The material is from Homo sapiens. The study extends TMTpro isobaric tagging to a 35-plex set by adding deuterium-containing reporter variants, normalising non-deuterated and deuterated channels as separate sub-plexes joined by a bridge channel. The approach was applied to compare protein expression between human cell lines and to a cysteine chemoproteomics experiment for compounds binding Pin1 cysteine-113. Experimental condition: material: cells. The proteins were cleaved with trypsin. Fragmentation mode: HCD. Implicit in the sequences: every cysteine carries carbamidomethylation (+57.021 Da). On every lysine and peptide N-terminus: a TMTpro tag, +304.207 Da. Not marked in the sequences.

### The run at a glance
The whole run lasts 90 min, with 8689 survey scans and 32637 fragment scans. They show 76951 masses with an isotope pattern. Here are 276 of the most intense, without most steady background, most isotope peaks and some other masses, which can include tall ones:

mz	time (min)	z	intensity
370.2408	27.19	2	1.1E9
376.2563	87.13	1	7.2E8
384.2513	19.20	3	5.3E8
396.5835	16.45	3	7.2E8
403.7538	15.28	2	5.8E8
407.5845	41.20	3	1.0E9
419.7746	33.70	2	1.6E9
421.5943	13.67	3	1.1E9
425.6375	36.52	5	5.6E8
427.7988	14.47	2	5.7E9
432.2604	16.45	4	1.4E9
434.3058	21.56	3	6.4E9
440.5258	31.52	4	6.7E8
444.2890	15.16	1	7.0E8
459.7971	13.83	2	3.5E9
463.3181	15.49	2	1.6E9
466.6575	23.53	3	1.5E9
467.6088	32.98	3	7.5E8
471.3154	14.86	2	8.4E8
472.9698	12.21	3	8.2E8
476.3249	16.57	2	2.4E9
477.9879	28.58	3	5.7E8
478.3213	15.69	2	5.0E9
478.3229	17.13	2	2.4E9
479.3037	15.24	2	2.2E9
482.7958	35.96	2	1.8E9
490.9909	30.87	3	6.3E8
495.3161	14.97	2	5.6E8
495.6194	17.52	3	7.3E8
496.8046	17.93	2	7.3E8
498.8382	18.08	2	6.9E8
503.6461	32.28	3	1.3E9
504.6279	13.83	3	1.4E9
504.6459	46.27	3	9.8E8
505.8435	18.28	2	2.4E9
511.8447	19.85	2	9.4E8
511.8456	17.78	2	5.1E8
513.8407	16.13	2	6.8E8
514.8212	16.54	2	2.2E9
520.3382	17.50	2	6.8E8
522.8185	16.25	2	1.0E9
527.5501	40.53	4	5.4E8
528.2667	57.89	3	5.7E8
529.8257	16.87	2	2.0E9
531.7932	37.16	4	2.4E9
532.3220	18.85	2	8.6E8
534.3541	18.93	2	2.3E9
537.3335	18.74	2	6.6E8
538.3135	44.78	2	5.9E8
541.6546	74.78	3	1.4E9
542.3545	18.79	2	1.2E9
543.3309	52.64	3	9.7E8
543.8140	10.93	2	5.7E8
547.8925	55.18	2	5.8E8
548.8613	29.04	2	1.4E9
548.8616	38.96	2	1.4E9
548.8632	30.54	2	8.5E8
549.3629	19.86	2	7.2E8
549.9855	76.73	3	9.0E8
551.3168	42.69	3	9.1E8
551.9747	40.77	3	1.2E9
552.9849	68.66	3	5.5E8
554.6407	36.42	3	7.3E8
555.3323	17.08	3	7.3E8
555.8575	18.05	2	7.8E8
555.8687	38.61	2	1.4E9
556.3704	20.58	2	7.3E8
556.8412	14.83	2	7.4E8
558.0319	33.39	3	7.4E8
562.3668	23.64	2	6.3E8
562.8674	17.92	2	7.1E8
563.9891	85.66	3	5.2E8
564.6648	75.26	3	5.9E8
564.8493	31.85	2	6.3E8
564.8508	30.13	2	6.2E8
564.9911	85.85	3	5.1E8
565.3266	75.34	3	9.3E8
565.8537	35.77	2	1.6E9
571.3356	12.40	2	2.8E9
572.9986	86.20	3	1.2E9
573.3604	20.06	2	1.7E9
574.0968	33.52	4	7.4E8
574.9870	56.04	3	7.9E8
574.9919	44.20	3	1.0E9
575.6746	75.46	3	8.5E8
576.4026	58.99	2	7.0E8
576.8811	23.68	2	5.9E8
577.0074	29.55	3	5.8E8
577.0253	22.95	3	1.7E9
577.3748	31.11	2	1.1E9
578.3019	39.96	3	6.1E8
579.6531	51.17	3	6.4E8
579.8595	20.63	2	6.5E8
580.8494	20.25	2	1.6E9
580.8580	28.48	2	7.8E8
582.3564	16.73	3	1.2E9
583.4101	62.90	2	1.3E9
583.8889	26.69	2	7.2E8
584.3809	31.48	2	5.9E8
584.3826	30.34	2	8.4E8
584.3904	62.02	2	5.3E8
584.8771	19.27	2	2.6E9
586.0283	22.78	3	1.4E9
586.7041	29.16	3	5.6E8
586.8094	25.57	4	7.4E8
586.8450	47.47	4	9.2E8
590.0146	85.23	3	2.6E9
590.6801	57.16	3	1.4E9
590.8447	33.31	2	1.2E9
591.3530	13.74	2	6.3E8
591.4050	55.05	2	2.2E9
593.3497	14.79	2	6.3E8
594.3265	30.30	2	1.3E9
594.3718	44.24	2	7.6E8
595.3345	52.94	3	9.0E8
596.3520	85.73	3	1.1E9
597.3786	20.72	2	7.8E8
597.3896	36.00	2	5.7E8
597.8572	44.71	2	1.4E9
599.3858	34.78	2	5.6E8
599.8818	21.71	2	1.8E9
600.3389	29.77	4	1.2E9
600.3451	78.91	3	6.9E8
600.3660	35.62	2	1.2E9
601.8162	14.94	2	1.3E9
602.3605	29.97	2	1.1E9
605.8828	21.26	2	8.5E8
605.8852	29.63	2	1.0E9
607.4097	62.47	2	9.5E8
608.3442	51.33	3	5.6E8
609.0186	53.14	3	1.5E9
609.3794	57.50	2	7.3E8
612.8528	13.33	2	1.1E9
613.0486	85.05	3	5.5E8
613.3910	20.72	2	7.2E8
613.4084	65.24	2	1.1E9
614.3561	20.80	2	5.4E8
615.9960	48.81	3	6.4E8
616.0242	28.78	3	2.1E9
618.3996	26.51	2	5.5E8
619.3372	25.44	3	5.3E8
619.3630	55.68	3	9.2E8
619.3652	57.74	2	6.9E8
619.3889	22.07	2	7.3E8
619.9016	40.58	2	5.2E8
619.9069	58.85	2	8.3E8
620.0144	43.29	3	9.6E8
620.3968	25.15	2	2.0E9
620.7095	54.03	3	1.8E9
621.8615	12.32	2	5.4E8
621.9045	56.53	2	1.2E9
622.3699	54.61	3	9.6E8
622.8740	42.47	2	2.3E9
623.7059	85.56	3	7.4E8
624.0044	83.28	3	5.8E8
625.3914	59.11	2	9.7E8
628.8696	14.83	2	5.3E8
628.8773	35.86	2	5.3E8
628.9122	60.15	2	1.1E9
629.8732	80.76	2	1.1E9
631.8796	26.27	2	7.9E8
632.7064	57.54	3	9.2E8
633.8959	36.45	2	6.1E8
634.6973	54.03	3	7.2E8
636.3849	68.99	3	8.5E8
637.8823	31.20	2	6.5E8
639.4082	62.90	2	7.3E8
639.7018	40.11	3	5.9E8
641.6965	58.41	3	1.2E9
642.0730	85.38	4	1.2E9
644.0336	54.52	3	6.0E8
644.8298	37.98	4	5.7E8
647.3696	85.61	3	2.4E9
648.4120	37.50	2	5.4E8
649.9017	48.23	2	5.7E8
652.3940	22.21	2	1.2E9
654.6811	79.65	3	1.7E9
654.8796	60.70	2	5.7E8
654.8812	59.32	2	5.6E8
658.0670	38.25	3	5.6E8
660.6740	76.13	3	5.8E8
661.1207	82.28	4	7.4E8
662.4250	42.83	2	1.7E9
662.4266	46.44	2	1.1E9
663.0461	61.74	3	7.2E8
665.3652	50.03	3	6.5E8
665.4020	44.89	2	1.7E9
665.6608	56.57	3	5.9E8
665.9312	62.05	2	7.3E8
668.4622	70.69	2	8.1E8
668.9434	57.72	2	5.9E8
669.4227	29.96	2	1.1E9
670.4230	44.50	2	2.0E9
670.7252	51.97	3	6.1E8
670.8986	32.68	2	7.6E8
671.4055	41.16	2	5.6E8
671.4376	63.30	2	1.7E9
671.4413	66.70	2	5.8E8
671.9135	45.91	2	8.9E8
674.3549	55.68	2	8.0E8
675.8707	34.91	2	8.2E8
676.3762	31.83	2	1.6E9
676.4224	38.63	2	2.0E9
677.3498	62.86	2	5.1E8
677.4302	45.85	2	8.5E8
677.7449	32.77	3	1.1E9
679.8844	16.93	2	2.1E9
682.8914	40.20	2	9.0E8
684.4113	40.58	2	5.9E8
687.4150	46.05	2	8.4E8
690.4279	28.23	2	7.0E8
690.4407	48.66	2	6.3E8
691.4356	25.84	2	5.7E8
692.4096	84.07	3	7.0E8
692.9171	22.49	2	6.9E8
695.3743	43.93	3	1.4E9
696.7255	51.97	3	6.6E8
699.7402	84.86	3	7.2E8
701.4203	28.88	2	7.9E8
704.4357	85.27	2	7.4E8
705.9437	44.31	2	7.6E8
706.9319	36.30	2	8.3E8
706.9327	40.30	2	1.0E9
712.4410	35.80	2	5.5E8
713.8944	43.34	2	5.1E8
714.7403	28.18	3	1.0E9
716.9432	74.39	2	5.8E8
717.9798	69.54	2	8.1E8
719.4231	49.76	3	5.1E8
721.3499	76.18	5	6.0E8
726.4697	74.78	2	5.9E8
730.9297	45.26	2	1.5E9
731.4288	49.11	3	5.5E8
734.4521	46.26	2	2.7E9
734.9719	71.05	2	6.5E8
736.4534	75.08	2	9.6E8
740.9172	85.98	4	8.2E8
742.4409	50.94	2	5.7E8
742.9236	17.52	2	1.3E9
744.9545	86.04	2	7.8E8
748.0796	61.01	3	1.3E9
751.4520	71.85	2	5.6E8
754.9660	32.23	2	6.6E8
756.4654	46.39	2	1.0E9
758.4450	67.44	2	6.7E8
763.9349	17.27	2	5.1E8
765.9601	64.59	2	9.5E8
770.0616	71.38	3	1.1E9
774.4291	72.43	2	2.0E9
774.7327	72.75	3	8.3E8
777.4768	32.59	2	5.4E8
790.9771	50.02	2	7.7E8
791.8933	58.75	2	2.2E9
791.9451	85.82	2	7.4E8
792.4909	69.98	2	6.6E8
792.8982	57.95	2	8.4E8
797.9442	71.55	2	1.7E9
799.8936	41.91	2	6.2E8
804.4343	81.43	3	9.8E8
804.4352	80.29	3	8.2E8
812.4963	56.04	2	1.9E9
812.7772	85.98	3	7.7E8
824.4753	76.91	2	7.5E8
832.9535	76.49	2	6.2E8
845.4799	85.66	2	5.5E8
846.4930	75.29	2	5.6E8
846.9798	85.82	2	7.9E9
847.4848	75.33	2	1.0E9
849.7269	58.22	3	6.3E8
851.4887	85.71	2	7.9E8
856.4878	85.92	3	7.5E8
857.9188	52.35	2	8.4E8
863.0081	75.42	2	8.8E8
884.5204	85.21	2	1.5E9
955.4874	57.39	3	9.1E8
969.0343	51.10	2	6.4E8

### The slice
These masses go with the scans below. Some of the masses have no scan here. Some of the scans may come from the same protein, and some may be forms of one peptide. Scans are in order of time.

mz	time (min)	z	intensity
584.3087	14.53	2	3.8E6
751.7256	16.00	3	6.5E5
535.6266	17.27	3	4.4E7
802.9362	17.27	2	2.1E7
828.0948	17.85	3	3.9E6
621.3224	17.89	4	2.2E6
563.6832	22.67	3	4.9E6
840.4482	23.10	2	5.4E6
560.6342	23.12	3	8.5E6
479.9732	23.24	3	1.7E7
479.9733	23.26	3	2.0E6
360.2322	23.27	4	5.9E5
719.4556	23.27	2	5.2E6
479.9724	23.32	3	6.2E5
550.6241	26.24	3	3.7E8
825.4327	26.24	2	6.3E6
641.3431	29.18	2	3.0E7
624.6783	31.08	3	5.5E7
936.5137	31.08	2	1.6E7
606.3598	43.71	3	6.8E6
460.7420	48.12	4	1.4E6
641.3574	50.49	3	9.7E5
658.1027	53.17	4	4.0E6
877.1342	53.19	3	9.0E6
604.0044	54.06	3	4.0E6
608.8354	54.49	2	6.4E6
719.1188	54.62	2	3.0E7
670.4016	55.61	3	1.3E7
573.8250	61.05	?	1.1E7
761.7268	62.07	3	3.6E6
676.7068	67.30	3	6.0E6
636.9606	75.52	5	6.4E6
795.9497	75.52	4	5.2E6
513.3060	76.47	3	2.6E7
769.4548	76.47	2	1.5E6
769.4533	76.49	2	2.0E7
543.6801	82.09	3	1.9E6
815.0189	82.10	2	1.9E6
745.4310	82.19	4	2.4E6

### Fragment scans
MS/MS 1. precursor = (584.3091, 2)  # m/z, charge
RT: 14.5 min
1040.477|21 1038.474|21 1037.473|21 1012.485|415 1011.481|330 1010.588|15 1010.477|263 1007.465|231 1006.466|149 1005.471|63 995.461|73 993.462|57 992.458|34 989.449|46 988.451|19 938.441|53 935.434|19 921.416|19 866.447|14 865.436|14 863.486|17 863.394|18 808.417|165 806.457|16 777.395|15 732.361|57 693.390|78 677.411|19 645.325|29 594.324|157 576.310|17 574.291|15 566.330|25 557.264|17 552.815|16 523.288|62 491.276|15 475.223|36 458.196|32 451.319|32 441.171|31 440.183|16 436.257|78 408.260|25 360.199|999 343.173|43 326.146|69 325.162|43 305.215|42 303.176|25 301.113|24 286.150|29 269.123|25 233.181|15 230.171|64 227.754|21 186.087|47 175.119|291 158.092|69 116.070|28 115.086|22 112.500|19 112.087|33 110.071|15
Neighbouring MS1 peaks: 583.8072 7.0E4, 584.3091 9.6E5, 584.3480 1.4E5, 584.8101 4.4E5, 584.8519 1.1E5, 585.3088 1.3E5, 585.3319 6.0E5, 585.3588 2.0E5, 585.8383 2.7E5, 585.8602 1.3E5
Proposed peptides:
* MSAVDGQR (secure)
Source protein: DNA mismatch repair protein Msh2 (MSH2, P43246)
Ion assignments: 112.087 imm. R-NH3, 158.092 y1-NH3+, 175.119 y1+, 186.087 internal GQ, 286.150 y2-NH3+, 301.113 internal DGQ, 303.176 y2+, 305.215 tag ion, 343.173 y3-NH3+, 360.199 y3+, 408.260 a1+, 436.257 b1+, 458.196 y4-NH3+, 475.223 y4+, 523.288 b2+, 557.264 y5-NH3+, 566.330 a3+, 574.291 y5+, 576.310 b3-H2O+, 594.324 b3+, 645.325 y6+, 693.390 b4+, 732.361 y7+, 808.417 b5+, 865.436 b6+, 866.447 b6+ iso1

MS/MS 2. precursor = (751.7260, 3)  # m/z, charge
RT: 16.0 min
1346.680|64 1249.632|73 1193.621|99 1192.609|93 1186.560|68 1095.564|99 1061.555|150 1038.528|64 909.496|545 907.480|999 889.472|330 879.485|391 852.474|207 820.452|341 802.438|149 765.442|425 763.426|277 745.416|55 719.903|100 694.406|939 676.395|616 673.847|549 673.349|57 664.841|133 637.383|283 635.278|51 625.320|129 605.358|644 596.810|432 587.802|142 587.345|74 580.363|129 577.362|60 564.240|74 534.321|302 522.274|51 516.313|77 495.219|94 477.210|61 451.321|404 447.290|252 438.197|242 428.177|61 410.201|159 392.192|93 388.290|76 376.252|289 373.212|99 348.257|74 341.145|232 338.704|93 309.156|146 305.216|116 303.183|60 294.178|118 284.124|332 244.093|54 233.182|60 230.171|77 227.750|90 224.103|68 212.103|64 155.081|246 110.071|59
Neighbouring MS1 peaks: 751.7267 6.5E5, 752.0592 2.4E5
Proposed peptides:
* AASAASGSPGPGEGSAGGEK (secure)
Source protein: Transcription intermediary factor 1-beta (TRIM28, Q13263)
Ion assignments: 155.081 internal PG, 212.103 internal GPG, 244.093 internal GEG, 284.124 internal PGE, 305.216 tag ion, 309.156 internal PGPG, 338.704 y4-H2O++, 341.145 internal GPGE, 348.257 a1+, 376.252 b1+, 428.177 internal PGEGS, 438.197 internal PGPGE, 447.290 b2+, 451.321 y1+, 495.219 internal PGPGEG, 516.313 b3-H2O+, 534.321 b3+, 577.362 a4+, 580.363 y2+, 587.345 b4-H2O+, 587.802 y10-H2O++, 596.810 y10++, 605.358 b4+, 625.320 y11++, 637.383 y3+, 664.841 y12-H2O++, 673.847 y12++, 676.395 b5+, 694.406 y4+, 745.416 b6-H2O+, 763.426 b6+, 765.442 y5+, 802.438 b7-H2O+, 820.452 b7+, 852.474 y6+, 879.485 a8+, 889.472 b8-H2O+, 907.480 b8+, 909.496 y7+, 1061.555 b10+, 1095.564 y9+, 1192.609 y10+, 1193.621 y10+ iso1, 1249.632 y11+, 1346.680 y12+

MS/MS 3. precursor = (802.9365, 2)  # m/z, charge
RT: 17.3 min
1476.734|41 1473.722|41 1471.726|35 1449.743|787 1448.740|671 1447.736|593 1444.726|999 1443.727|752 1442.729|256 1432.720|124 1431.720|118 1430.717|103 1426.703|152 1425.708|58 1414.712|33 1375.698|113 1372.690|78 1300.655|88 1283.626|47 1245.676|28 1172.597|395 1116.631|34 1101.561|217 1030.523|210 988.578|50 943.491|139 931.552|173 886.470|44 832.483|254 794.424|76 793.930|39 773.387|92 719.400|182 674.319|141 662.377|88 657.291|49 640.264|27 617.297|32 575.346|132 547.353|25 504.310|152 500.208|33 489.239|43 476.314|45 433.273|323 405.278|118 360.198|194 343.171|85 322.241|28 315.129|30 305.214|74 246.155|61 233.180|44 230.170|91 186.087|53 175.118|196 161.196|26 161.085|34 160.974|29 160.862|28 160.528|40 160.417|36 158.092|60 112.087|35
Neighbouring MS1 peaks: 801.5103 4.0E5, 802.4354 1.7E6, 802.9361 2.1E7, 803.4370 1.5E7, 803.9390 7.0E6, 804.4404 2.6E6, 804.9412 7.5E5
Proposed peptides:
* QAASGLVGQENAR (secure)
Source protein: RuvB-like 1 (RUVBL1, Q9Y265)
Ion assignments: 112.087 imm. R-NH3, 158.092 y1-NH3+, 175.118 y1+, 246.155 y2+, 305.214 tag ion, 315.129 internal GQE, 343.171 y3-NH3+, 360.198 y3+, 405.278 a1+, 433.273 b1+, 476.314 a2+, 489.239 y4+, 504.310 b2+, 547.353 a3+, 575.346 b3+, 617.297 y5+, 657.291 y6-NH3+, 662.377 b4+, 674.319 y6+, 719.400 b5+, 773.387 y7+, 793.930 parent-H2O++, 794.424 parent-NH3++, 832.483 b6+, 886.470 y8+, 931.552 b7+, 943.491 y9+, 988.578 b8+, 1030.523 y10+, 1101.561 y11+, 1116.631 b9+, 1172.597 y12+, 1245.676 b10+

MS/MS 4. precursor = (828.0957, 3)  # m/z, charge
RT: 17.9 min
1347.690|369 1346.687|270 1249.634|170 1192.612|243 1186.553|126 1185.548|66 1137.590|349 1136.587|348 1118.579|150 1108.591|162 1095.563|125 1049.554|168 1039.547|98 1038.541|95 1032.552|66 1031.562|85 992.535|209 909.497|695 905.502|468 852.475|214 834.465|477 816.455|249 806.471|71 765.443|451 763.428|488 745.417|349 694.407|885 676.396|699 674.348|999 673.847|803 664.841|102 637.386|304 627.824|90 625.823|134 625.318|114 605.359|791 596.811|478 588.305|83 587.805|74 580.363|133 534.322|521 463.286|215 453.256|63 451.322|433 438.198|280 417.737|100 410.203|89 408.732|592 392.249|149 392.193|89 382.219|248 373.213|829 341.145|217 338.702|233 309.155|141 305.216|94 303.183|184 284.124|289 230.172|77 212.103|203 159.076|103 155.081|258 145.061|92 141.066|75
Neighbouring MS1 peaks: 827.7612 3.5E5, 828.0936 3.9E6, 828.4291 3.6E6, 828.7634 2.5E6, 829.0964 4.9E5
Compared with scan 2, the neutral mass is about 229.11 Da heavier. The peaks in common include scan 2's y7+, y9+, y10+, y10++, y11+, y11++, y12+ and y12++. Shifted by that mass: that scan's b1+ to 605.359 (b4+ here), b2+ to 676.396 (b5+ here), b3+ to 763.428 (b6+ here), b4+ to 834.465 (b7+ here), b5+ to 905.502 (b8+ here).
Proposed peptides:
* SAAAASAASGSPGPGEGSAGGEK (secure)
Source protein: Transcription intermediary factor 1-beta (TRIM28, Q13263)
Ion assignments: 141.066 internal AS-H2O, 145.061 internal SG, 155.081 internal PG, 159.076 internal AS, 212.103 internal GPG, 284.124 internal PGE, 305.216 tag ion, 309.155 internal PGPG, 338.702 y4-H2O++, 341.145 internal GPGE, 392.249 b1+, 417.737 y6-H2O++, 438.198 internal PGPGE, 451.322 y1+, 463.286 b2+, 534.322 b3+, 580.363 y2+, 587.805 y10-H2O++, 588.305 y10-H2O++ iso1, 596.811 y10++, 605.359 b4+, 625.318 y11++, 625.823 y11++ iso1, 637.386 y3+, 664.841 y12-H2O++, 673.847 y12++, 674.348 y12++ iso1, 676.396 b5+, 694.407 y4+, 745.417 b6-H2O+, 763.428 b6+, 765.443 y5+, 806.471 a7+, 816.455 b7-H2O+, 834.465 b7+, 852.475 y6+, 905.502 b8+, 909.497 y7+, 992.535 b9+, 1038.541 y8+, 1039.547 y8+ iso1, 1049.554 b10+, 1095.563 y9+, 1108.591 a11+, 1118.579 b11-H2O+, 1136.587 b11+, 1137.590 b11+ iso1, 1192.612 y10+, 1249.634 y11+, 1346.687 y12+, 1347.690 y12+ iso1

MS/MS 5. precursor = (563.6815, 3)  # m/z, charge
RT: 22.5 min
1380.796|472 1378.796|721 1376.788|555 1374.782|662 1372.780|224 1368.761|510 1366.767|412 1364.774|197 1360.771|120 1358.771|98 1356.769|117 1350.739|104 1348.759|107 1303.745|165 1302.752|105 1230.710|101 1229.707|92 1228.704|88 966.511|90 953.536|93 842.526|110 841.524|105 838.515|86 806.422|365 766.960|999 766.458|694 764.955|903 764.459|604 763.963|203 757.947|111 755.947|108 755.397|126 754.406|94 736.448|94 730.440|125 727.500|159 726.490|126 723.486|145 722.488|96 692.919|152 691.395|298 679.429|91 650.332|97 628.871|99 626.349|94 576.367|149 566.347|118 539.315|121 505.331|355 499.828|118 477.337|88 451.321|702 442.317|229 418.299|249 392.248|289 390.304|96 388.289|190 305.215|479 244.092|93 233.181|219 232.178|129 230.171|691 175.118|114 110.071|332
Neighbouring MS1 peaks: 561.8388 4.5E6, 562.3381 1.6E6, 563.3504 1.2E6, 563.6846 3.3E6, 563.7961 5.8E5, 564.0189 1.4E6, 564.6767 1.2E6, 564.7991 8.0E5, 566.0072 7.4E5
Proposed peptides:
* SLADDKK (secure)
Source protein: Serine/threonine-protein kinase A-Raf (ARAF, P10398)
Ion assignments: 305.215 tag ion, 392.248 b1+, 442.317 y2++, 451.321 y1+, 477.337 a2+, 499.828 y3++, 505.331 b2+, 576.367 b3+, 691.395 b4+, 806.422 b5+

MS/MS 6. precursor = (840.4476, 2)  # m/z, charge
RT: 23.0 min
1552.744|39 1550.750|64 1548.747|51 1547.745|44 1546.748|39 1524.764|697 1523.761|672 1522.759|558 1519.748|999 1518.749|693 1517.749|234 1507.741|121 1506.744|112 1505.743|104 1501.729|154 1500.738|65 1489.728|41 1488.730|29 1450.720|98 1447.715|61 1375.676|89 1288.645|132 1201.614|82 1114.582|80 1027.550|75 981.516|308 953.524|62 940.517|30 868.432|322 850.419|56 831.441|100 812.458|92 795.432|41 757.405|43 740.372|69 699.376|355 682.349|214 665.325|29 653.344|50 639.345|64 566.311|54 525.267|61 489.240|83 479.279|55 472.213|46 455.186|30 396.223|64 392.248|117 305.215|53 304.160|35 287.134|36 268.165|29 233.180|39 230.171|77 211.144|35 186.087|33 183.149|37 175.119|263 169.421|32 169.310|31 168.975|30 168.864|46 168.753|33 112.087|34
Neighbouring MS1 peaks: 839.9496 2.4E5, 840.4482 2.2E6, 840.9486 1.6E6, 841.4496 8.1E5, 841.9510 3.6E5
Proposed peptides:
* SSSSSQLPLGQER (secure)
Source protein: Pentatricopeptide repeat-containing protein 1, mitochondrial (PTCD1, O75127)
Ion assignments: 112.087 imm. R-NH3, 175.119 y1+, 268.165 internal PLG, 287.134 y2-NH3+, 304.160 y2+, 305.215 tag ion, 392.248 b1+, 396.223 internal PLGQ, 472.213 y4-NH3+, 479.279 b2+, 489.240 y4+, 525.267 internal PLGQE, 566.311 b3+, 653.344 b4+, 682.349 y6-NH3+, 699.376 y6+, 740.372 b5+, 795.432 y7-NH3+, 812.458 y7+, 831.441 parent-H2O++, 850.419 b6-H2O+, 868.432 b6+, 940.517 y8+, 953.524 a7+, 981.516 b7+, 1027.550 y9+, 1114.582 y10+, 1201.614 y11+, 1288.645 y12+

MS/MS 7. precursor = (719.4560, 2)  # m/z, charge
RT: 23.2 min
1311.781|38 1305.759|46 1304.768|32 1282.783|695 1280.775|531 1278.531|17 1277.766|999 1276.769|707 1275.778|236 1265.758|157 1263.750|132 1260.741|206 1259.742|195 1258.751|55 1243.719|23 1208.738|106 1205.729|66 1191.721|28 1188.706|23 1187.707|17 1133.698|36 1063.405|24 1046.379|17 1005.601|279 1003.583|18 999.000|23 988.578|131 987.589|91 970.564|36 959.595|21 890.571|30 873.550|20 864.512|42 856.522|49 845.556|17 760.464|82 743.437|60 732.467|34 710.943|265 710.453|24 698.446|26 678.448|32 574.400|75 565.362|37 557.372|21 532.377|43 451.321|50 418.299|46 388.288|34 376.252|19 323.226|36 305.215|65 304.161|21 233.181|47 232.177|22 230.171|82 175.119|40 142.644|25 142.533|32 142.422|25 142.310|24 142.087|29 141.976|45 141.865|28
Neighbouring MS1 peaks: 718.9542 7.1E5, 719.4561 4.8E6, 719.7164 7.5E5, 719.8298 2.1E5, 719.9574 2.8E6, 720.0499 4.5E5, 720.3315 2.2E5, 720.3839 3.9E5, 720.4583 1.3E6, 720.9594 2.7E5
Proposed peptides:
* LRGEINK (probable)
Source protein: RuvB-like 1 (RUVBL1, Q9Y265)
Ion assignments: 305.215 tag ion, 418.299 b1+, 451.321 y1+, 557.372 b2-NH3+, 565.362 y2+, 574.400 b2+, 678.448 y3+, 710.453 parent-H2O++, 710.943 parent-NH3++, 732.467 a4+, 743.437 b4-NH3+, 760.464 b4+, 845.556 a5+, 856.522 b5-NH3+, 864.512 y5+, 873.550 b5+, 959.595 a6+, 970.564 b6-NH3+, 987.589 b6+, 1003.583 y6-NH3+

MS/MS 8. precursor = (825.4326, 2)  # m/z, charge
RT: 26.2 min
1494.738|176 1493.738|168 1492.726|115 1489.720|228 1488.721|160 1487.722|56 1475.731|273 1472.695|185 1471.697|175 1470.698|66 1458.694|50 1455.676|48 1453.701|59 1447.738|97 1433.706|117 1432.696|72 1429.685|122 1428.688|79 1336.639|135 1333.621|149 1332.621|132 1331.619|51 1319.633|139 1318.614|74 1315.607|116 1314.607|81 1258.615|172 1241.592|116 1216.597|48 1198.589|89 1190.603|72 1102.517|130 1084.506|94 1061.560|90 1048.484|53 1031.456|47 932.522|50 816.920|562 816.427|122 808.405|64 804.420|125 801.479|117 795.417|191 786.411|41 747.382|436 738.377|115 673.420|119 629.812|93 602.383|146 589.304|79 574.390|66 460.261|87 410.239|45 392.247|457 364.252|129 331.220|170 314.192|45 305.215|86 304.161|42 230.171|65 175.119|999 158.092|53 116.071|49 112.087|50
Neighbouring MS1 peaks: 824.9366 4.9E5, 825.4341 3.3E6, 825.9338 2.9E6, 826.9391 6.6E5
Proposed peptides:
* SPLAQMEEERR (secure)
Source protein: Septin-7 (SEPTIN7, Q16181)
Ion assignments: 112.087 imm. R-NH3, 158.092 y1-NH3+, 175.119 y1+, 305.215 tag ion, 314.192 y2-NH3+, 331.220 y2+, 364.252 a1+, 392.247 b1+, 410.239 internal PLAQ, 460.261 y3+, 574.390 a3+, 589.304 y4+, 602.383 b3+, 629.812 y10++, 673.420 b4+, 738.377 b10++, 801.479 b5+, 816.427 parent-H2O++, 816.920 parent-NH3++, 932.522 b6+, 1031.456 y8-NH3+, 1048.484 y8+, 1061.560 b7+, 1190.603 b8+, 1241.592 y10-NH3+, 1258.615 y10+, 1319.633 b9+, 1475.731 b10+

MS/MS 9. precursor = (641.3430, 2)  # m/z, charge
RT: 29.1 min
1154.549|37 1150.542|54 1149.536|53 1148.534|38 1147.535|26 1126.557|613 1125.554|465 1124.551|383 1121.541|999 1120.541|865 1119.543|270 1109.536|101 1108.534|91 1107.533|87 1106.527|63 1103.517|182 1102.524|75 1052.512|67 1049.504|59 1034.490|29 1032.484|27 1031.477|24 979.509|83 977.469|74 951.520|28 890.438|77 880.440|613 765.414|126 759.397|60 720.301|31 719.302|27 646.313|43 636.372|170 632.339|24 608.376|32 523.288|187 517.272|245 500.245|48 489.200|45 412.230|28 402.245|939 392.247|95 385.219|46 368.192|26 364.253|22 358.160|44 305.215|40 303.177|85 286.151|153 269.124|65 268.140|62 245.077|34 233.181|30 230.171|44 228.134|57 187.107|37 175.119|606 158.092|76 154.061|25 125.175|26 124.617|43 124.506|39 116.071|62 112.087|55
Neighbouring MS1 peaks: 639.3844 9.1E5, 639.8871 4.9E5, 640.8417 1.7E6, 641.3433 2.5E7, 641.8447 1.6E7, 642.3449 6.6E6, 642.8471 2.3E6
Proposed peptides:
* SMLEDVQR (secure)
Source protein: RNA-binding protein 28 (RBM28, Q9NW13)
Ion assignments: 112.087 imm. R-NH3, 158.092 y1-NH3+, 175.119 y1+, 228.134 internal VQ, 245.077 internal ED, 286.151 y2-NH3+, 303.177 y2+, 305.215 tag ion, 358.160 internal LED, 364.253 a1+, 385.219 y3-NH3+, 392.247 b1+, 402.245 y3+, 489.200 internal MLED, 500.245 y4-NH3+, 517.272 y4+, 523.288 b2+, 608.376 a3+, 632.339 parent-H2O++, 636.372 b3+, 646.313 y5+, 759.397 y6+, 765.414 b4+, 880.440 b5+, 890.438 y7+, 979.509 b6+

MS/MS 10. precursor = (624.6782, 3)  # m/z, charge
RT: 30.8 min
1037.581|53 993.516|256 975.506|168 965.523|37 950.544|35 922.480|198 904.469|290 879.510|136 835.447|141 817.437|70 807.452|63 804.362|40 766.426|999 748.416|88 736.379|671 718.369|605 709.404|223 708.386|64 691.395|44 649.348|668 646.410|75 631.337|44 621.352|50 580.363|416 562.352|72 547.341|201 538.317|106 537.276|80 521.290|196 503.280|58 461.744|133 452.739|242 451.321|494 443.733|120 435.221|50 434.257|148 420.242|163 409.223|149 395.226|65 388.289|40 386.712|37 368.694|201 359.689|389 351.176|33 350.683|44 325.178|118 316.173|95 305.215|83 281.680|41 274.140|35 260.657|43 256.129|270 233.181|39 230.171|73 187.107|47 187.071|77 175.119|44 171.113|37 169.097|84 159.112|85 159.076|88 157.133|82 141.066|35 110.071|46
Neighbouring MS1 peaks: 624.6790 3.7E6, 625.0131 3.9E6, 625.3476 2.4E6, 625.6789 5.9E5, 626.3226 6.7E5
Proposed peptides:
* DTQSVSAIGEEK (secure)
Source protein: RNA-binding protein 28 (RBM28, Q9NW13)
Ion assignments: 141.066 internal SA-H2O, 159.076 internal SA, 159.112 internal SV-CO, 169.097 internal SV-H2O, 171.113 internal IG, 187.071 internal GE, 187.107 internal SV, 256.129 internal SVS-H2O, 274.140 internal SVS, 281.680 y2-H2O++, 305.215 tag ion, 420.242 b1+, 451.321 y1+, 503.280 b2-H2O+, 521.290 b2+, 562.352 y2-H2O+, 580.363 y2+, 621.352 a3+, 631.337 b3-H2O+, 649.348 b3+, 691.395 y3-H2O+, 708.386 a4+, 709.404 y3+, 718.369 b4-H2O+, 736.379 b4+, 748.416 y4-H2O+, 766.426 y4+, 807.452 a5+, 817.437 b5-H2O+, 835.447 b5+, 879.510 y5+, 904.469 b6-H2O+, 922.480 b6+, 950.544 y6+, 965.523 a7+, 975.506 b7-H2O+, 993.516 b7+, 1037.581 y7+

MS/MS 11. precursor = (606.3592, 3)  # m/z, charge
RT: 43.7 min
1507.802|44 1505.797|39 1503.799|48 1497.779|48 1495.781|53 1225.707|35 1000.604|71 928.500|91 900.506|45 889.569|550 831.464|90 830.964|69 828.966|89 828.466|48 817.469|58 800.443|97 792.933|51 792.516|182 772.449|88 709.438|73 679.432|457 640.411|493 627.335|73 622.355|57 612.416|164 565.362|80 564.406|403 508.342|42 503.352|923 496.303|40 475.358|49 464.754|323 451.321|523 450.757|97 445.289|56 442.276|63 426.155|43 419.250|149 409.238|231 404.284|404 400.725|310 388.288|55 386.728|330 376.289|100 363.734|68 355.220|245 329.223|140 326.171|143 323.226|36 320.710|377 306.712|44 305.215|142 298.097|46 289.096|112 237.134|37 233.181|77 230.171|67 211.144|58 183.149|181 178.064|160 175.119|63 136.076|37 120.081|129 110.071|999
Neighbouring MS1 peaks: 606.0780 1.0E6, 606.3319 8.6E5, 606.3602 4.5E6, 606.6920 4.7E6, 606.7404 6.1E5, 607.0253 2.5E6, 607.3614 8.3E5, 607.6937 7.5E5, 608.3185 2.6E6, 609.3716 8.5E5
Proposed peptides:
* VVHCQPLDLK (secure)
Source protein: Protein sprouty homolog 4 (SPRY4, Q9C004)
Ion assignments: 110.071 imm. H, 183.149 internal PL-CO, 211.144 internal PL, 237.134 internal VH, 289.096 internal CQ, 298.097 internal HC, 305.215 tag ion, 320.710 b3++, 326.171 internal PLD, 376.289 a1+, 400.725 b4++, 404.284 b1+, 426.155 internal HCQ, 445.289 y5++, 451.321 y1+, 464.754 b5++, 475.358 a2+, 503.352 b2+, 564.406 y2+, 612.416 a3+, 627.335 b8++, 640.411 b3+, 679.432 y3+, 772.449 a4+, 792.516 y4+, 800.443 b4+, 889.569 y5+, 900.506 a5+, 928.500 b5+, 1000.604 y6-NH3+

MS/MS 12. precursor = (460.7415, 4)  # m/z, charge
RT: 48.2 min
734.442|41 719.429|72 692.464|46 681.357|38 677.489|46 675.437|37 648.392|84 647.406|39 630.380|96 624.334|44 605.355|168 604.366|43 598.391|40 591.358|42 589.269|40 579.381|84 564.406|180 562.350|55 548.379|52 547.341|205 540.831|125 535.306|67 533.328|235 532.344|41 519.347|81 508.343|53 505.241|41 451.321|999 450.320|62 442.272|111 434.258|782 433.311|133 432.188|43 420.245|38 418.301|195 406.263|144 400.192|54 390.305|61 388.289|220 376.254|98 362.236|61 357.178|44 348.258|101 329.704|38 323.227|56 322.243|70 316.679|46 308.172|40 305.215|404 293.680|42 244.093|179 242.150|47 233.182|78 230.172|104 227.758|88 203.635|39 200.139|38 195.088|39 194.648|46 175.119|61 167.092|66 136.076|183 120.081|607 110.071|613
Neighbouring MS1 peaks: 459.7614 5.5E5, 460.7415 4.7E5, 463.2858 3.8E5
Proposed peptides: no reliable match

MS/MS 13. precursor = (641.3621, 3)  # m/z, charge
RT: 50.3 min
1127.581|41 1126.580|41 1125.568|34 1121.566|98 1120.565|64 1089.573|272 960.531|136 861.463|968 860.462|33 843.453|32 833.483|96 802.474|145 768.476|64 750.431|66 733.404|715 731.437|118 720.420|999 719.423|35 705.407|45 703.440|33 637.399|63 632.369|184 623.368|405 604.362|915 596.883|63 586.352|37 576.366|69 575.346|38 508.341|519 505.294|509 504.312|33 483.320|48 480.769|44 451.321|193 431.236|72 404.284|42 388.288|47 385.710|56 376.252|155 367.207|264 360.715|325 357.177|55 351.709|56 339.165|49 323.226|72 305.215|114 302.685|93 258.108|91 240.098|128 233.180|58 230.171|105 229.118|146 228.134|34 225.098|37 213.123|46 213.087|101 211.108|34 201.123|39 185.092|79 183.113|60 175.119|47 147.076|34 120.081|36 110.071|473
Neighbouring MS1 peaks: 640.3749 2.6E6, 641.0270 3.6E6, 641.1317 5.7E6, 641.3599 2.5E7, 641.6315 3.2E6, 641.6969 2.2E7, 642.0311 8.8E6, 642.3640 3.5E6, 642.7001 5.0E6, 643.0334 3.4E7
Proposed peptides:
* AEVEQVELPDGK (secure)
Source protein: RNA-binding protein 28 (RBM28, Q9NW13)
Ion assignments: 185.092 internal PD-CO, 201.123 internal EV-CO, 211.108 internal EV-H2O, 213.087 internal PD, 228.134 internal QV, 229.118 internal EV, 240.098 internal EQ-H2O, 258.108 internal EQ, 305.215 tag ion, 339.165 internal VEQ-H2O, 351.709 y4-H2O++, 357.177 internal VEQ, 360.715 y4++, 376.252 b1+, 451.321 y1+, 505.294 b2+, 508.341 y2+, 576.366 a3+, 586.352 b3-H2O+, 604.362 b3+, 623.368 y3+, 705.407 a4+, 720.420 y4+, 733.404 b4+, 843.453 b5-H2O+, 861.463 b5+, 960.531 b6+, 1089.573 b7+

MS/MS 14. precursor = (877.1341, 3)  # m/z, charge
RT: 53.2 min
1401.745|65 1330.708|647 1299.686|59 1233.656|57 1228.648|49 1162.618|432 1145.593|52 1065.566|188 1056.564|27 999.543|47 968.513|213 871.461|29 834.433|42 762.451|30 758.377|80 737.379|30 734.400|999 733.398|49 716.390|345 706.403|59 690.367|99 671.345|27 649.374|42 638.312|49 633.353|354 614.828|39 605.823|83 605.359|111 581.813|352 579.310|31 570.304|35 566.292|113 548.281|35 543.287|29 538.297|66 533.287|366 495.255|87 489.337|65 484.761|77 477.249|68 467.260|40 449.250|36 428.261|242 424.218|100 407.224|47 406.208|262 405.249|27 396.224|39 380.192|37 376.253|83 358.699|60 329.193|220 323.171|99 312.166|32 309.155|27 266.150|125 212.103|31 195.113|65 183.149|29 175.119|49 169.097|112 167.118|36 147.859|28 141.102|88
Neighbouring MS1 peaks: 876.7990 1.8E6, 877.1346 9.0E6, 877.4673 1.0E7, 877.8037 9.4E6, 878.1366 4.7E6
Proposed peptides:
* GDGVTPPAGTAAPAPPPLSQDVPGR (secure)
Source protein: Histone-lysine N-methyltransferase EHMT2 (EHMT2, Q96KQ7)
Ion assignments: 141.102 internal PA-CO, 167.118 internal PP-CO, 169.097 internal PA, 175.119 y1+, 195.113 internal PP, 266.150 internal PPA, 312.166 y3-NH3+, 323.171 internal PPAG, 329.193 y3+, 405.249 internal PPPL, 424.218 internal PPAGT, 428.261 y4+, 484.761 y9++, 495.255 internal PPAGTA, 533.287 y10++, 543.287 y5+, 581.813 y11++, 605.359 a4+, 633.353 b4+, 638.312 internal PPLSQD, 671.345 y6+, 706.403 a5+, 716.390 b5-H2O+, 734.400 b5+, 758.377 y7+, 871.461 y8+, 968.513 y9+, 999.543 b8+, 1056.564 b9+, 1065.566 y10+, 1145.593 y11-NH3+, 1162.618 y11+, 1228.648 b11+, 1233.656 y12+, 1299.686 b12+, 1330.708 y13+, 1401.745 y14+

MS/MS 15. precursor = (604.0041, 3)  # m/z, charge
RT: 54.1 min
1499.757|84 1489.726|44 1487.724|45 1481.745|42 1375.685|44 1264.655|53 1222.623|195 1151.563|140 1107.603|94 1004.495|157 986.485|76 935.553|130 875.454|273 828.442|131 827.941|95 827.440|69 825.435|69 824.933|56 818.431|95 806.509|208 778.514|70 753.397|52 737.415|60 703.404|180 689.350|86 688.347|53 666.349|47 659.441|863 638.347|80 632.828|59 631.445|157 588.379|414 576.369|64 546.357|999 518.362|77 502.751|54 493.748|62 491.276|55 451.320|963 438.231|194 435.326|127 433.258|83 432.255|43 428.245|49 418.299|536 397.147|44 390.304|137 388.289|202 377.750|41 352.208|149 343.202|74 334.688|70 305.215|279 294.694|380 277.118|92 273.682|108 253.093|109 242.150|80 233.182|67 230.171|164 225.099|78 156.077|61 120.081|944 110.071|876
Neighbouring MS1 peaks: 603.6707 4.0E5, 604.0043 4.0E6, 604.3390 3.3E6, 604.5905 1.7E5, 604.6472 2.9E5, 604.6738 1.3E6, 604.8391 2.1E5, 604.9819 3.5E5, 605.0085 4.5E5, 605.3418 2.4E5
Proposed peptides:
* LQLFEGDDHK (secure)
Source protein: Adenylosuccinate lyase (ADSL, P30566)
Ion assignments: 110.071 imm. H, 120.081 imm. F, 225.099 internal DH-CO, 242.150 internal QL, 253.093 internal DH, 277.118 internal FE, 294.694 y2++, 305.215 tag ion, 343.202 y3-H2O++, 352.208 y3++, 390.304 a1+, 418.299 b1+, 438.231 y5++, 451.320 y1+, 493.748 y6-H2O++, 502.751 y6++, 518.362 a2+, 546.357 b2+, 588.379 y2+, 631.445 a3+, 632.828 y8++, 659.441 b3+, 688.347 y9-NH3++, 703.404 y3+, 778.514 a4+, 806.509 b4+, 818.431 y4+, 875.454 y5+, 935.553 b5+, 986.485 y6-H2O+, 1004.495 y6+, 1107.603 b7+, 1151.563 y7+, 1222.623 b8+, 1264.655 y8+, 1375.685 y9-NH3+

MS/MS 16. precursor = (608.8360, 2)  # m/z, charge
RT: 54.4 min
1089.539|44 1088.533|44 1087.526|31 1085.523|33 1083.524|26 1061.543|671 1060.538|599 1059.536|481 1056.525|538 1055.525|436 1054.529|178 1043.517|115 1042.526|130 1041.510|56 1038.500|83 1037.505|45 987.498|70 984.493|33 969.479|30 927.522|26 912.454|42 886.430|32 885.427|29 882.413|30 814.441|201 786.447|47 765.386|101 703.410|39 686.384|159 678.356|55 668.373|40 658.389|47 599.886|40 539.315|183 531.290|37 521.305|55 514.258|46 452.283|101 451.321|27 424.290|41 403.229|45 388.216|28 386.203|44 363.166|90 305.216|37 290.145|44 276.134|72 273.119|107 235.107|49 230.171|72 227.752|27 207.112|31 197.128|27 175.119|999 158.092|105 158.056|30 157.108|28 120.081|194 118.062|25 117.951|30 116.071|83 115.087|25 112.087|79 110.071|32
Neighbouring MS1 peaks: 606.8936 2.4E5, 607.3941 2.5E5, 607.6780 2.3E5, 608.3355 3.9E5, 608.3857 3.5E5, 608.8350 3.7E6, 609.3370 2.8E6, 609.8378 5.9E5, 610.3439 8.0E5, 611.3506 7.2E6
Proposed peptides:
* FSFQIDR (secure)
Source protein: Spatacsin (SPG11, Q96JI7)
Ion assignments: 112.087 imm. R-NH3, 120.081 imm. F, 157.108 y1-H2O+, 158.092 y1-NH3+, 175.119 y1+, 273.119 y2-NH3+, 290.145 y2+, 305.216 tag ion, 363.166 internal SFQ, 386.203 y3-NH3+, 403.229 y3+, 424.290 a1+, 452.283 b1+, 514.258 y4-NH3+, 521.305 b2-H2O+, 531.290 y4+, 539.315 b2+, 658.389 a3+, 668.373 b3-H2O+, 678.356 y5+, 686.384 b3+, 765.386 y6+, 786.447 a4+, 814.441 b4+, 927.522 b5+

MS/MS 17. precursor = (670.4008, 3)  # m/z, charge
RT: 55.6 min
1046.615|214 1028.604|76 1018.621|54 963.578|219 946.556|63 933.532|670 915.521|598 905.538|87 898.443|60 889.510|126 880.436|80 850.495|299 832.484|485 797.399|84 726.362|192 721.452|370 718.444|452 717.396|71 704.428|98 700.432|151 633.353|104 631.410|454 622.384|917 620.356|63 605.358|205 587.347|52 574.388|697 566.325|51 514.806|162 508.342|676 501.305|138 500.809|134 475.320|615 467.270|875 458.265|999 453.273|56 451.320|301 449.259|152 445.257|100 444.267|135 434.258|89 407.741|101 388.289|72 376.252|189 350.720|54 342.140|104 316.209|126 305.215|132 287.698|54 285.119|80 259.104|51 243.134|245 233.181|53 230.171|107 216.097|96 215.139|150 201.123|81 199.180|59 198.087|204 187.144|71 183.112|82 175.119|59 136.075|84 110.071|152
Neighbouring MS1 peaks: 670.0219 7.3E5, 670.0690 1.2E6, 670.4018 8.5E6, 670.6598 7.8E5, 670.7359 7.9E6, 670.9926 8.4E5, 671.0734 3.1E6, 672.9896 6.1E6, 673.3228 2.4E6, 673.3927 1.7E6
Proposed peptides:
* AVVGSNTIIEVNGK (secure)
Source protein: Septin-7 (SEPTIN7, Q16181)
Ion assignments: 187.144 internal TI-CO, 198.087 internal NT-H2O, 215.139 internal TI, 216.097 internal NT, 243.134 internal IE, 259.104 internal GSN, 305.215 tag ion, 376.252 b1+, 451.320 y1+, 475.320 b2+, 508.342 y2+, 574.388 b3+, 605.358 y3-NH3+, 622.384 y3+, 631.410 b4+, 700.432 b5-H2O+, 704.428 y4-NH3+, 718.444 b5+, 721.452 y4+, 832.484 b6+, 850.495 y5+, 905.538 a7+, 915.521 b7-H2O+, 933.532 b7+, 946.556 y6-NH3+, 963.578 y6+, 1018.621 a8+, 1028.604 b8-H2O+, 1046.615 b8+

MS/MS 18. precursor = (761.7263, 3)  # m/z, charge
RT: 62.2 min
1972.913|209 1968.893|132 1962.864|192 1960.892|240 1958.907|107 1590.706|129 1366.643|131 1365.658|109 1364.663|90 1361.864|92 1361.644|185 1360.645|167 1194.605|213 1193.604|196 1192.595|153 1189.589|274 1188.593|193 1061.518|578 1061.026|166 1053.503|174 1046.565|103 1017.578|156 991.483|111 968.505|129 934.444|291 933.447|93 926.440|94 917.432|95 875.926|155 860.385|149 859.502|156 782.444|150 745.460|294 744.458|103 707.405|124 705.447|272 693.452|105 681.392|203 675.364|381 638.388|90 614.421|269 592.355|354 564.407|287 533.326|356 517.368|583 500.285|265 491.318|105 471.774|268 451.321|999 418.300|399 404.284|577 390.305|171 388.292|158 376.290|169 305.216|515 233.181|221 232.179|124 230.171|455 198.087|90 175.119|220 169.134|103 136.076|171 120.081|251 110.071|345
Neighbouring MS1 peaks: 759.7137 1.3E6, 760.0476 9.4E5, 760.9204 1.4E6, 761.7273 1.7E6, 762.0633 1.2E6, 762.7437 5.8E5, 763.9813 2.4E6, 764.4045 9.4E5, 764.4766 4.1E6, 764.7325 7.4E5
Proposed peptides:
* IDNDGDGFVTTEELK with a sodium ion in place of a proton (+21.982 Da); the site is not settled (probable)
Source protein: Reticulocalbin-1 (RCN1, Q15293)
Ion assignments: 120.081 imm. F, 305.216 tag ion, 390.305 a1+, 418.300 b1+, 451.321 y1+, 533.326 b2+, 564.407 y2+, 675.364 y9++, 693.452 y3+, 875.926 y13++, 917.432 b6-NH3+, 933.447 y14++, 934.444 b6+, 991.483 b7+, 1046.565 y6+, 1590.706 b12+

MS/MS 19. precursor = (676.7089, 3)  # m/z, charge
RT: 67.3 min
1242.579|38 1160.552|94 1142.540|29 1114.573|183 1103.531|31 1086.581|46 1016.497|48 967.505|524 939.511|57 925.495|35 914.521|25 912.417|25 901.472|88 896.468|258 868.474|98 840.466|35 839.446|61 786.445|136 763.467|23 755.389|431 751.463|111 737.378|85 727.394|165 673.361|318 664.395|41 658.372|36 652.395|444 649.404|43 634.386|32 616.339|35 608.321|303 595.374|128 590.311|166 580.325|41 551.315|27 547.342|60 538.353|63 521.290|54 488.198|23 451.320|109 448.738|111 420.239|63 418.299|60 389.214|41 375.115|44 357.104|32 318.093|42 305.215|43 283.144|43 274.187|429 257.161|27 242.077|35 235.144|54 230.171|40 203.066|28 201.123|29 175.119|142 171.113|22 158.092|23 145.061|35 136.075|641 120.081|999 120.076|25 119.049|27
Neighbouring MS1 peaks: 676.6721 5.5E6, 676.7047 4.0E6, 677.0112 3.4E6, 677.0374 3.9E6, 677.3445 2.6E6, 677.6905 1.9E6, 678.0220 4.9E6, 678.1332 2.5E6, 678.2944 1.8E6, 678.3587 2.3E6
Proposed peptides:
* LEEYGAFYVGGSK (probable)
Source protein: 2-(3-amino-3-carboxypropyl)histidine synthase subunit 2 (DPH2, Q9BQC3)
Ion assignments: 120.081 imm. F, 136.075 imm. Y, 145.061 internal GS, 305.215 tag ion, 418.299 b1+, 451.320 y1+, 538.353 y2+, 547.342 b2+, 595.374 y3+, 634.386 y4-H2O+, 652.395 y4+, 658.372 b3-H2O+, 751.463 y5+, 839.446 b4+, 868.474 a5+, 896.468 b5+, 914.521 y6+, 939.511 a6+, 967.505 b6+, 1086.581 a7+, 1114.573 b7+

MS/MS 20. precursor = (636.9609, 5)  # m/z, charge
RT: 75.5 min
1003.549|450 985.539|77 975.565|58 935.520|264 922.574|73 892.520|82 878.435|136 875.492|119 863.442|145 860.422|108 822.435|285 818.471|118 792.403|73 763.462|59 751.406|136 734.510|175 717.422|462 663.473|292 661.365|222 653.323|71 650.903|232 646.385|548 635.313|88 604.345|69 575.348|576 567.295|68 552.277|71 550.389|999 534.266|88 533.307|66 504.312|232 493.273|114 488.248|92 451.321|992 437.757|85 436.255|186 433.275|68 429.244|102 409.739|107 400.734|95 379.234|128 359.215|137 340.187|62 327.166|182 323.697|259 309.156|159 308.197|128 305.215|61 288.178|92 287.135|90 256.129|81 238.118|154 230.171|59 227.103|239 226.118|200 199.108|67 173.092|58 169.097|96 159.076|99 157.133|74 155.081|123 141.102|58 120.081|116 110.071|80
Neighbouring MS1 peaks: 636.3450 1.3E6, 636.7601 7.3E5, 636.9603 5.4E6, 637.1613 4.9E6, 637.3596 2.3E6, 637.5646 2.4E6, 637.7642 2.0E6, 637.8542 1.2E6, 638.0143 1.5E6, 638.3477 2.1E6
Proposed peptides:
* GAAAAATGQPGTAPAGTPGAPPLAGMAIVK (secure)
Source protein: Transcription intermediary factor 1-beta (TRIM28, Q13263)
Ion assignments: 141.102 internal AP-CO, 155.081 internal PG, 159.076 internal TG, 169.097 internal AP, 173.092 internal AT, 199.108 internal TP, 226.118 internal QP, 238.118 internal PGT-H2O, 256.129 internal PGT, 287.135 internal TGQ, 305.215 tag ion, 308.197 internal PPL, 327.166 internal PGTA, 379.234 internal APPL, 433.275 b2+, 436.255 internal PPLAG, 451.321 y1+, 504.312 b3+, 533.307 internal PGAPPL, 550.389 y2+, 567.295 internal PPLAGM, 575.348 b4+, 646.385 b5+, 650.903 y10++, 663.473 y3+, 717.422 b6+, 734.510 y4+, 763.462 y13++, 818.471 b7+, 875.492 b8+, 922.574 y6+, 985.539 b9-H2O+, 1003.549 b9+

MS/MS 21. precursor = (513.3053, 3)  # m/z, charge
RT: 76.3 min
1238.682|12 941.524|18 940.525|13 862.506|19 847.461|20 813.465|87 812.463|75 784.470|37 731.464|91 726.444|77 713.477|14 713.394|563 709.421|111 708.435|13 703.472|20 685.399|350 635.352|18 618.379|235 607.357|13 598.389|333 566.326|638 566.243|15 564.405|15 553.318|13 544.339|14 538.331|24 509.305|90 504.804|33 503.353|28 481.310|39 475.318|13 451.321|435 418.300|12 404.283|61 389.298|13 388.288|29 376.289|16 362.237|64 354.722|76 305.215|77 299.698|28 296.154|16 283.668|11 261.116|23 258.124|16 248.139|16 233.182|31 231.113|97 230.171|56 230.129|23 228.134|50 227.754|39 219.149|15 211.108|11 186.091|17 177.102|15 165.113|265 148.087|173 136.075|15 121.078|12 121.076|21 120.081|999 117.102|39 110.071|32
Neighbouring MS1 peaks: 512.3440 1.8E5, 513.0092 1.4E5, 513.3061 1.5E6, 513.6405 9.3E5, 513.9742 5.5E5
Proposed peptides:
* GFGFVQFK (secure)
Source protein: RNA-binding protein 28 (RBM28, Q9NW13)
Ion assignments: 120.081 imm. F, 228.134 internal VQ, 299.698 y2++, 305.215 tag ion, 362.237 b1+, 451.321 y1+, 481.310 a2+, 509.305 b2+, 538.331 a3+, 566.326 b3+, 598.389 y2+, 685.399 a4+, 708.435 y3-H2O+, 709.421 y3-NH3+, 713.394 b4+, 726.444 y3+, 784.470 a5+, 812.463 b5+, 940.525 b6+

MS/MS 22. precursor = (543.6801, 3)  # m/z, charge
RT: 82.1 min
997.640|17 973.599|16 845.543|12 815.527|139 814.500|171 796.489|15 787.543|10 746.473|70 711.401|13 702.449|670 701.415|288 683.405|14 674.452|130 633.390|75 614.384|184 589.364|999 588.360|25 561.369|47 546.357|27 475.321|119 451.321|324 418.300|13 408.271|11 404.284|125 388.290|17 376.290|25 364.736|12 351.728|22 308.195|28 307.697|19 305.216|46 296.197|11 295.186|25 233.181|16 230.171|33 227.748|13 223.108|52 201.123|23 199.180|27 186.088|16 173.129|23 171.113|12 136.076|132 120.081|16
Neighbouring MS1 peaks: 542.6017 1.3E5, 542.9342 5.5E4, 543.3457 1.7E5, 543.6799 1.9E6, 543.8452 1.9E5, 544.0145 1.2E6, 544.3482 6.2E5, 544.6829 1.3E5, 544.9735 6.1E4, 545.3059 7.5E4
Proposed peptides:
* VANIILSYK (secure)
Source protein: Spatacsin (SPG11, Q96JI7)
Ion assignments: 136.076 imm. Y, 173.129 internal LS-CO, 186.088 internal AN, 201.123 internal LS, 305.216 tag ion, 307.697 y2++, 376.290 a1+, 404.284 b1+, 451.321 y1+, 475.321 b2+, 561.369 a3+, 589.364 b3+, 614.384 y2+, 674.452 a4+, 683.405 y3-H2O+, 701.415 y3+, 702.449 b4+, 787.543 a5+, 796.489 y4-H2O+, 814.500 y4+, 815.527 b5+, 997.640 b7-H2O+

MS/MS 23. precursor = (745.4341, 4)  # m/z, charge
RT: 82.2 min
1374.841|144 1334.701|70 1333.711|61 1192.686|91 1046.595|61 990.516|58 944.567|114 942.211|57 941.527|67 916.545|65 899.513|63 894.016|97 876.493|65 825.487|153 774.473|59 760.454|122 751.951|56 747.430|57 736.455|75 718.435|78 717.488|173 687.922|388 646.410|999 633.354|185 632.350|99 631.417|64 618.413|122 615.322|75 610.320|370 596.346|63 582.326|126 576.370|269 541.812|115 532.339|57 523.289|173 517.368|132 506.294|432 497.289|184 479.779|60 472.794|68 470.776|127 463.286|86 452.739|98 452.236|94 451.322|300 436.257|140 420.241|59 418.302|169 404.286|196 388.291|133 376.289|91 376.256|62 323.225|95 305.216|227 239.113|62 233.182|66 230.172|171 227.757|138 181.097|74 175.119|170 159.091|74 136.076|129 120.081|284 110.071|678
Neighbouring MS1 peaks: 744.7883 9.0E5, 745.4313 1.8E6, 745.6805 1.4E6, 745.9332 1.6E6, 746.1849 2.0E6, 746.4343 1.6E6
Proposed peptides:
* ASLPTLGFTHFQPAQLTTVGKR (secure)
Source protein: Adenylosuccinate lyase (ADSL, P30566)
Ion assignments: 110.071 imm. H, 120.081 imm. F, 175.119 y1+, 305.216 tag ion, 376.256 b1+, 463.286 b2+, 576.370 b3+, 596.346 y13+++, 687.922 y10++, 751.951 y11++, 774.473 b5+, 825.487 y12++, 894.016 y13++, 944.567 b7+, 1046.595 y16++, 1192.686 b9+, 1374.841 y10+

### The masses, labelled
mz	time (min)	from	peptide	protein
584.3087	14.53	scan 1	MSAVDGQR	MSH2
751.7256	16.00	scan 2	AASAASGSPGPGEGSAGGEK	TRIM28
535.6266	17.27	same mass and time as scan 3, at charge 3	QAASGLVGQENAR	RUVBL1
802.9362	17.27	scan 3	QAASGLVGQENAR	RUVBL1
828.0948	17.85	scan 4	SAAAASAASGSPGPGEGSAGGEK	TRIM28
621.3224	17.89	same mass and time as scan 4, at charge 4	SAAAASAASGSPGPGEGSAGGEK	TRIM28
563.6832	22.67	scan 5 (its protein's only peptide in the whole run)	SLADDKK	ARAF (rests on one peptide)
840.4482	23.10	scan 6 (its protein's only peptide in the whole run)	SSSSSQLPLGQER	PTCD1 (rests on one peptide)
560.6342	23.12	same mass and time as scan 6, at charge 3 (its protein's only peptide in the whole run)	SSSSSQLPLGQER	PTCD1 (rests on one peptide)
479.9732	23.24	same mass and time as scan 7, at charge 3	LRGEINK	RUVBL1
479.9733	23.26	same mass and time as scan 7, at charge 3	LRGEINK	RUVBL1
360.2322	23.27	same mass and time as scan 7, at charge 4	LRGEINK	RUVBL1
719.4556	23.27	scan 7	LRGEINK	RUVBL1
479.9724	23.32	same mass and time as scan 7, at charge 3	LRGEINK	RUVBL1
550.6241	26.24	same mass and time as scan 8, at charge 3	SPLAQMEEERR	SEPTIN7
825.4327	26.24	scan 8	SPLAQMEEERR	SEPTIN7
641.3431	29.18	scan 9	SMLEDVQR	RBM28
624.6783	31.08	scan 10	DTQSVSAIGEEK	RBM28
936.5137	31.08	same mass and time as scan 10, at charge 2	DTQSVSAIGEEK	RBM28
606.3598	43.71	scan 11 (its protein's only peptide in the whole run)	VVHCQPLDLK	SPRY4 (rests on one peptide)
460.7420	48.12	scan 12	unassigned	-
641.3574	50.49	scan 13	AEVEQVELPDGK	RBM28
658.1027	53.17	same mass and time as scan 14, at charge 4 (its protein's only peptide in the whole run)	GDGVTPPAGTAAPAPPPLSQDVPGR	EHMT2 (rests on one peptide)
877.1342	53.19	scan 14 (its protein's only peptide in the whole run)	GDGVTPPAGTAAPAPPPLSQDVPGR	EHMT2 (rests on one peptide)
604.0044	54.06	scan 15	LQLFEGDDHK	ADSL
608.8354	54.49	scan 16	FSFQIDR	SPG11
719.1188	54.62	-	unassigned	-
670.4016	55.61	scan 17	AVVGSNTIIEVNGK	SEPTIN7
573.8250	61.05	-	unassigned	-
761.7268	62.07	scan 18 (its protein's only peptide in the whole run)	IDNDGDGFVTTEELK plus a sodium ion in place of a proton (+21.982 Da), site not determined	RCN1 (rests on one peptide)
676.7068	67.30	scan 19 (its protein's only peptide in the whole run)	LEEYGAFYVGGSK	DPH2 (rests on one peptide)
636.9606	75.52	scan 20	GAAAAATGQPGTAPAGTPGAPPLAGMAIVK	TRIM28
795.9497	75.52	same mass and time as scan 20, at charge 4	GAAAAATGQPGTAPAGTPGAPPLAGMAIVK	TRIM28
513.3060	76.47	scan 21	GFGFVQFK	RBM28
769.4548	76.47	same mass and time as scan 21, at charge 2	GFGFVQFK	RBM28
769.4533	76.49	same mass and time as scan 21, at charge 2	GFGFVQFK	RBM28
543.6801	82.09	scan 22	VANIILSYK	SPG11
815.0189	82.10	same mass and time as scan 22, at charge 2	VANIILSYK	SPG11
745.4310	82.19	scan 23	ASLPTLGFTHFQPAQLTTVGKR	ADSL

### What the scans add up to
- Scans 2, 4 and 20: 3 peptides of Transcription intermediary factor 1-beta (TRIM28, Q13263). These scans cover residues 9-31 and 525-554 of its 835 residues.
- Scans 3 and 7: 2 peptides of RuvB-like 1 (RUVBL1, Q9Y265). These scans cover residues 34-46 and 275-281 of its 456 residues.
- Scans 8 and 17: 2 peptides of Septin-7 (SEPTIN7, Q16181). These scans cover residues 247-260 and 334-344 of its 437 residues.
- Scans 9, 10, 13 and 21: 4 peptides of RNA-binding protein 28 (RBM28, Q9NW13). These scans cover residues 53-60, 155-162, 197-208 and 654-665 of its 759 residues.
- Scans 15 and 23: 2 peptides of Adenylosuccinate lyase (ADSL, P30566). These scans cover residues 150-171 and 209-218 of its 484 residues.
- Scans 16 and 22: 2 peptides of Spatacsin (SPG11, Q96JI7). These scans cover residues 330-336 and 1274-1282 of its 2443 residues.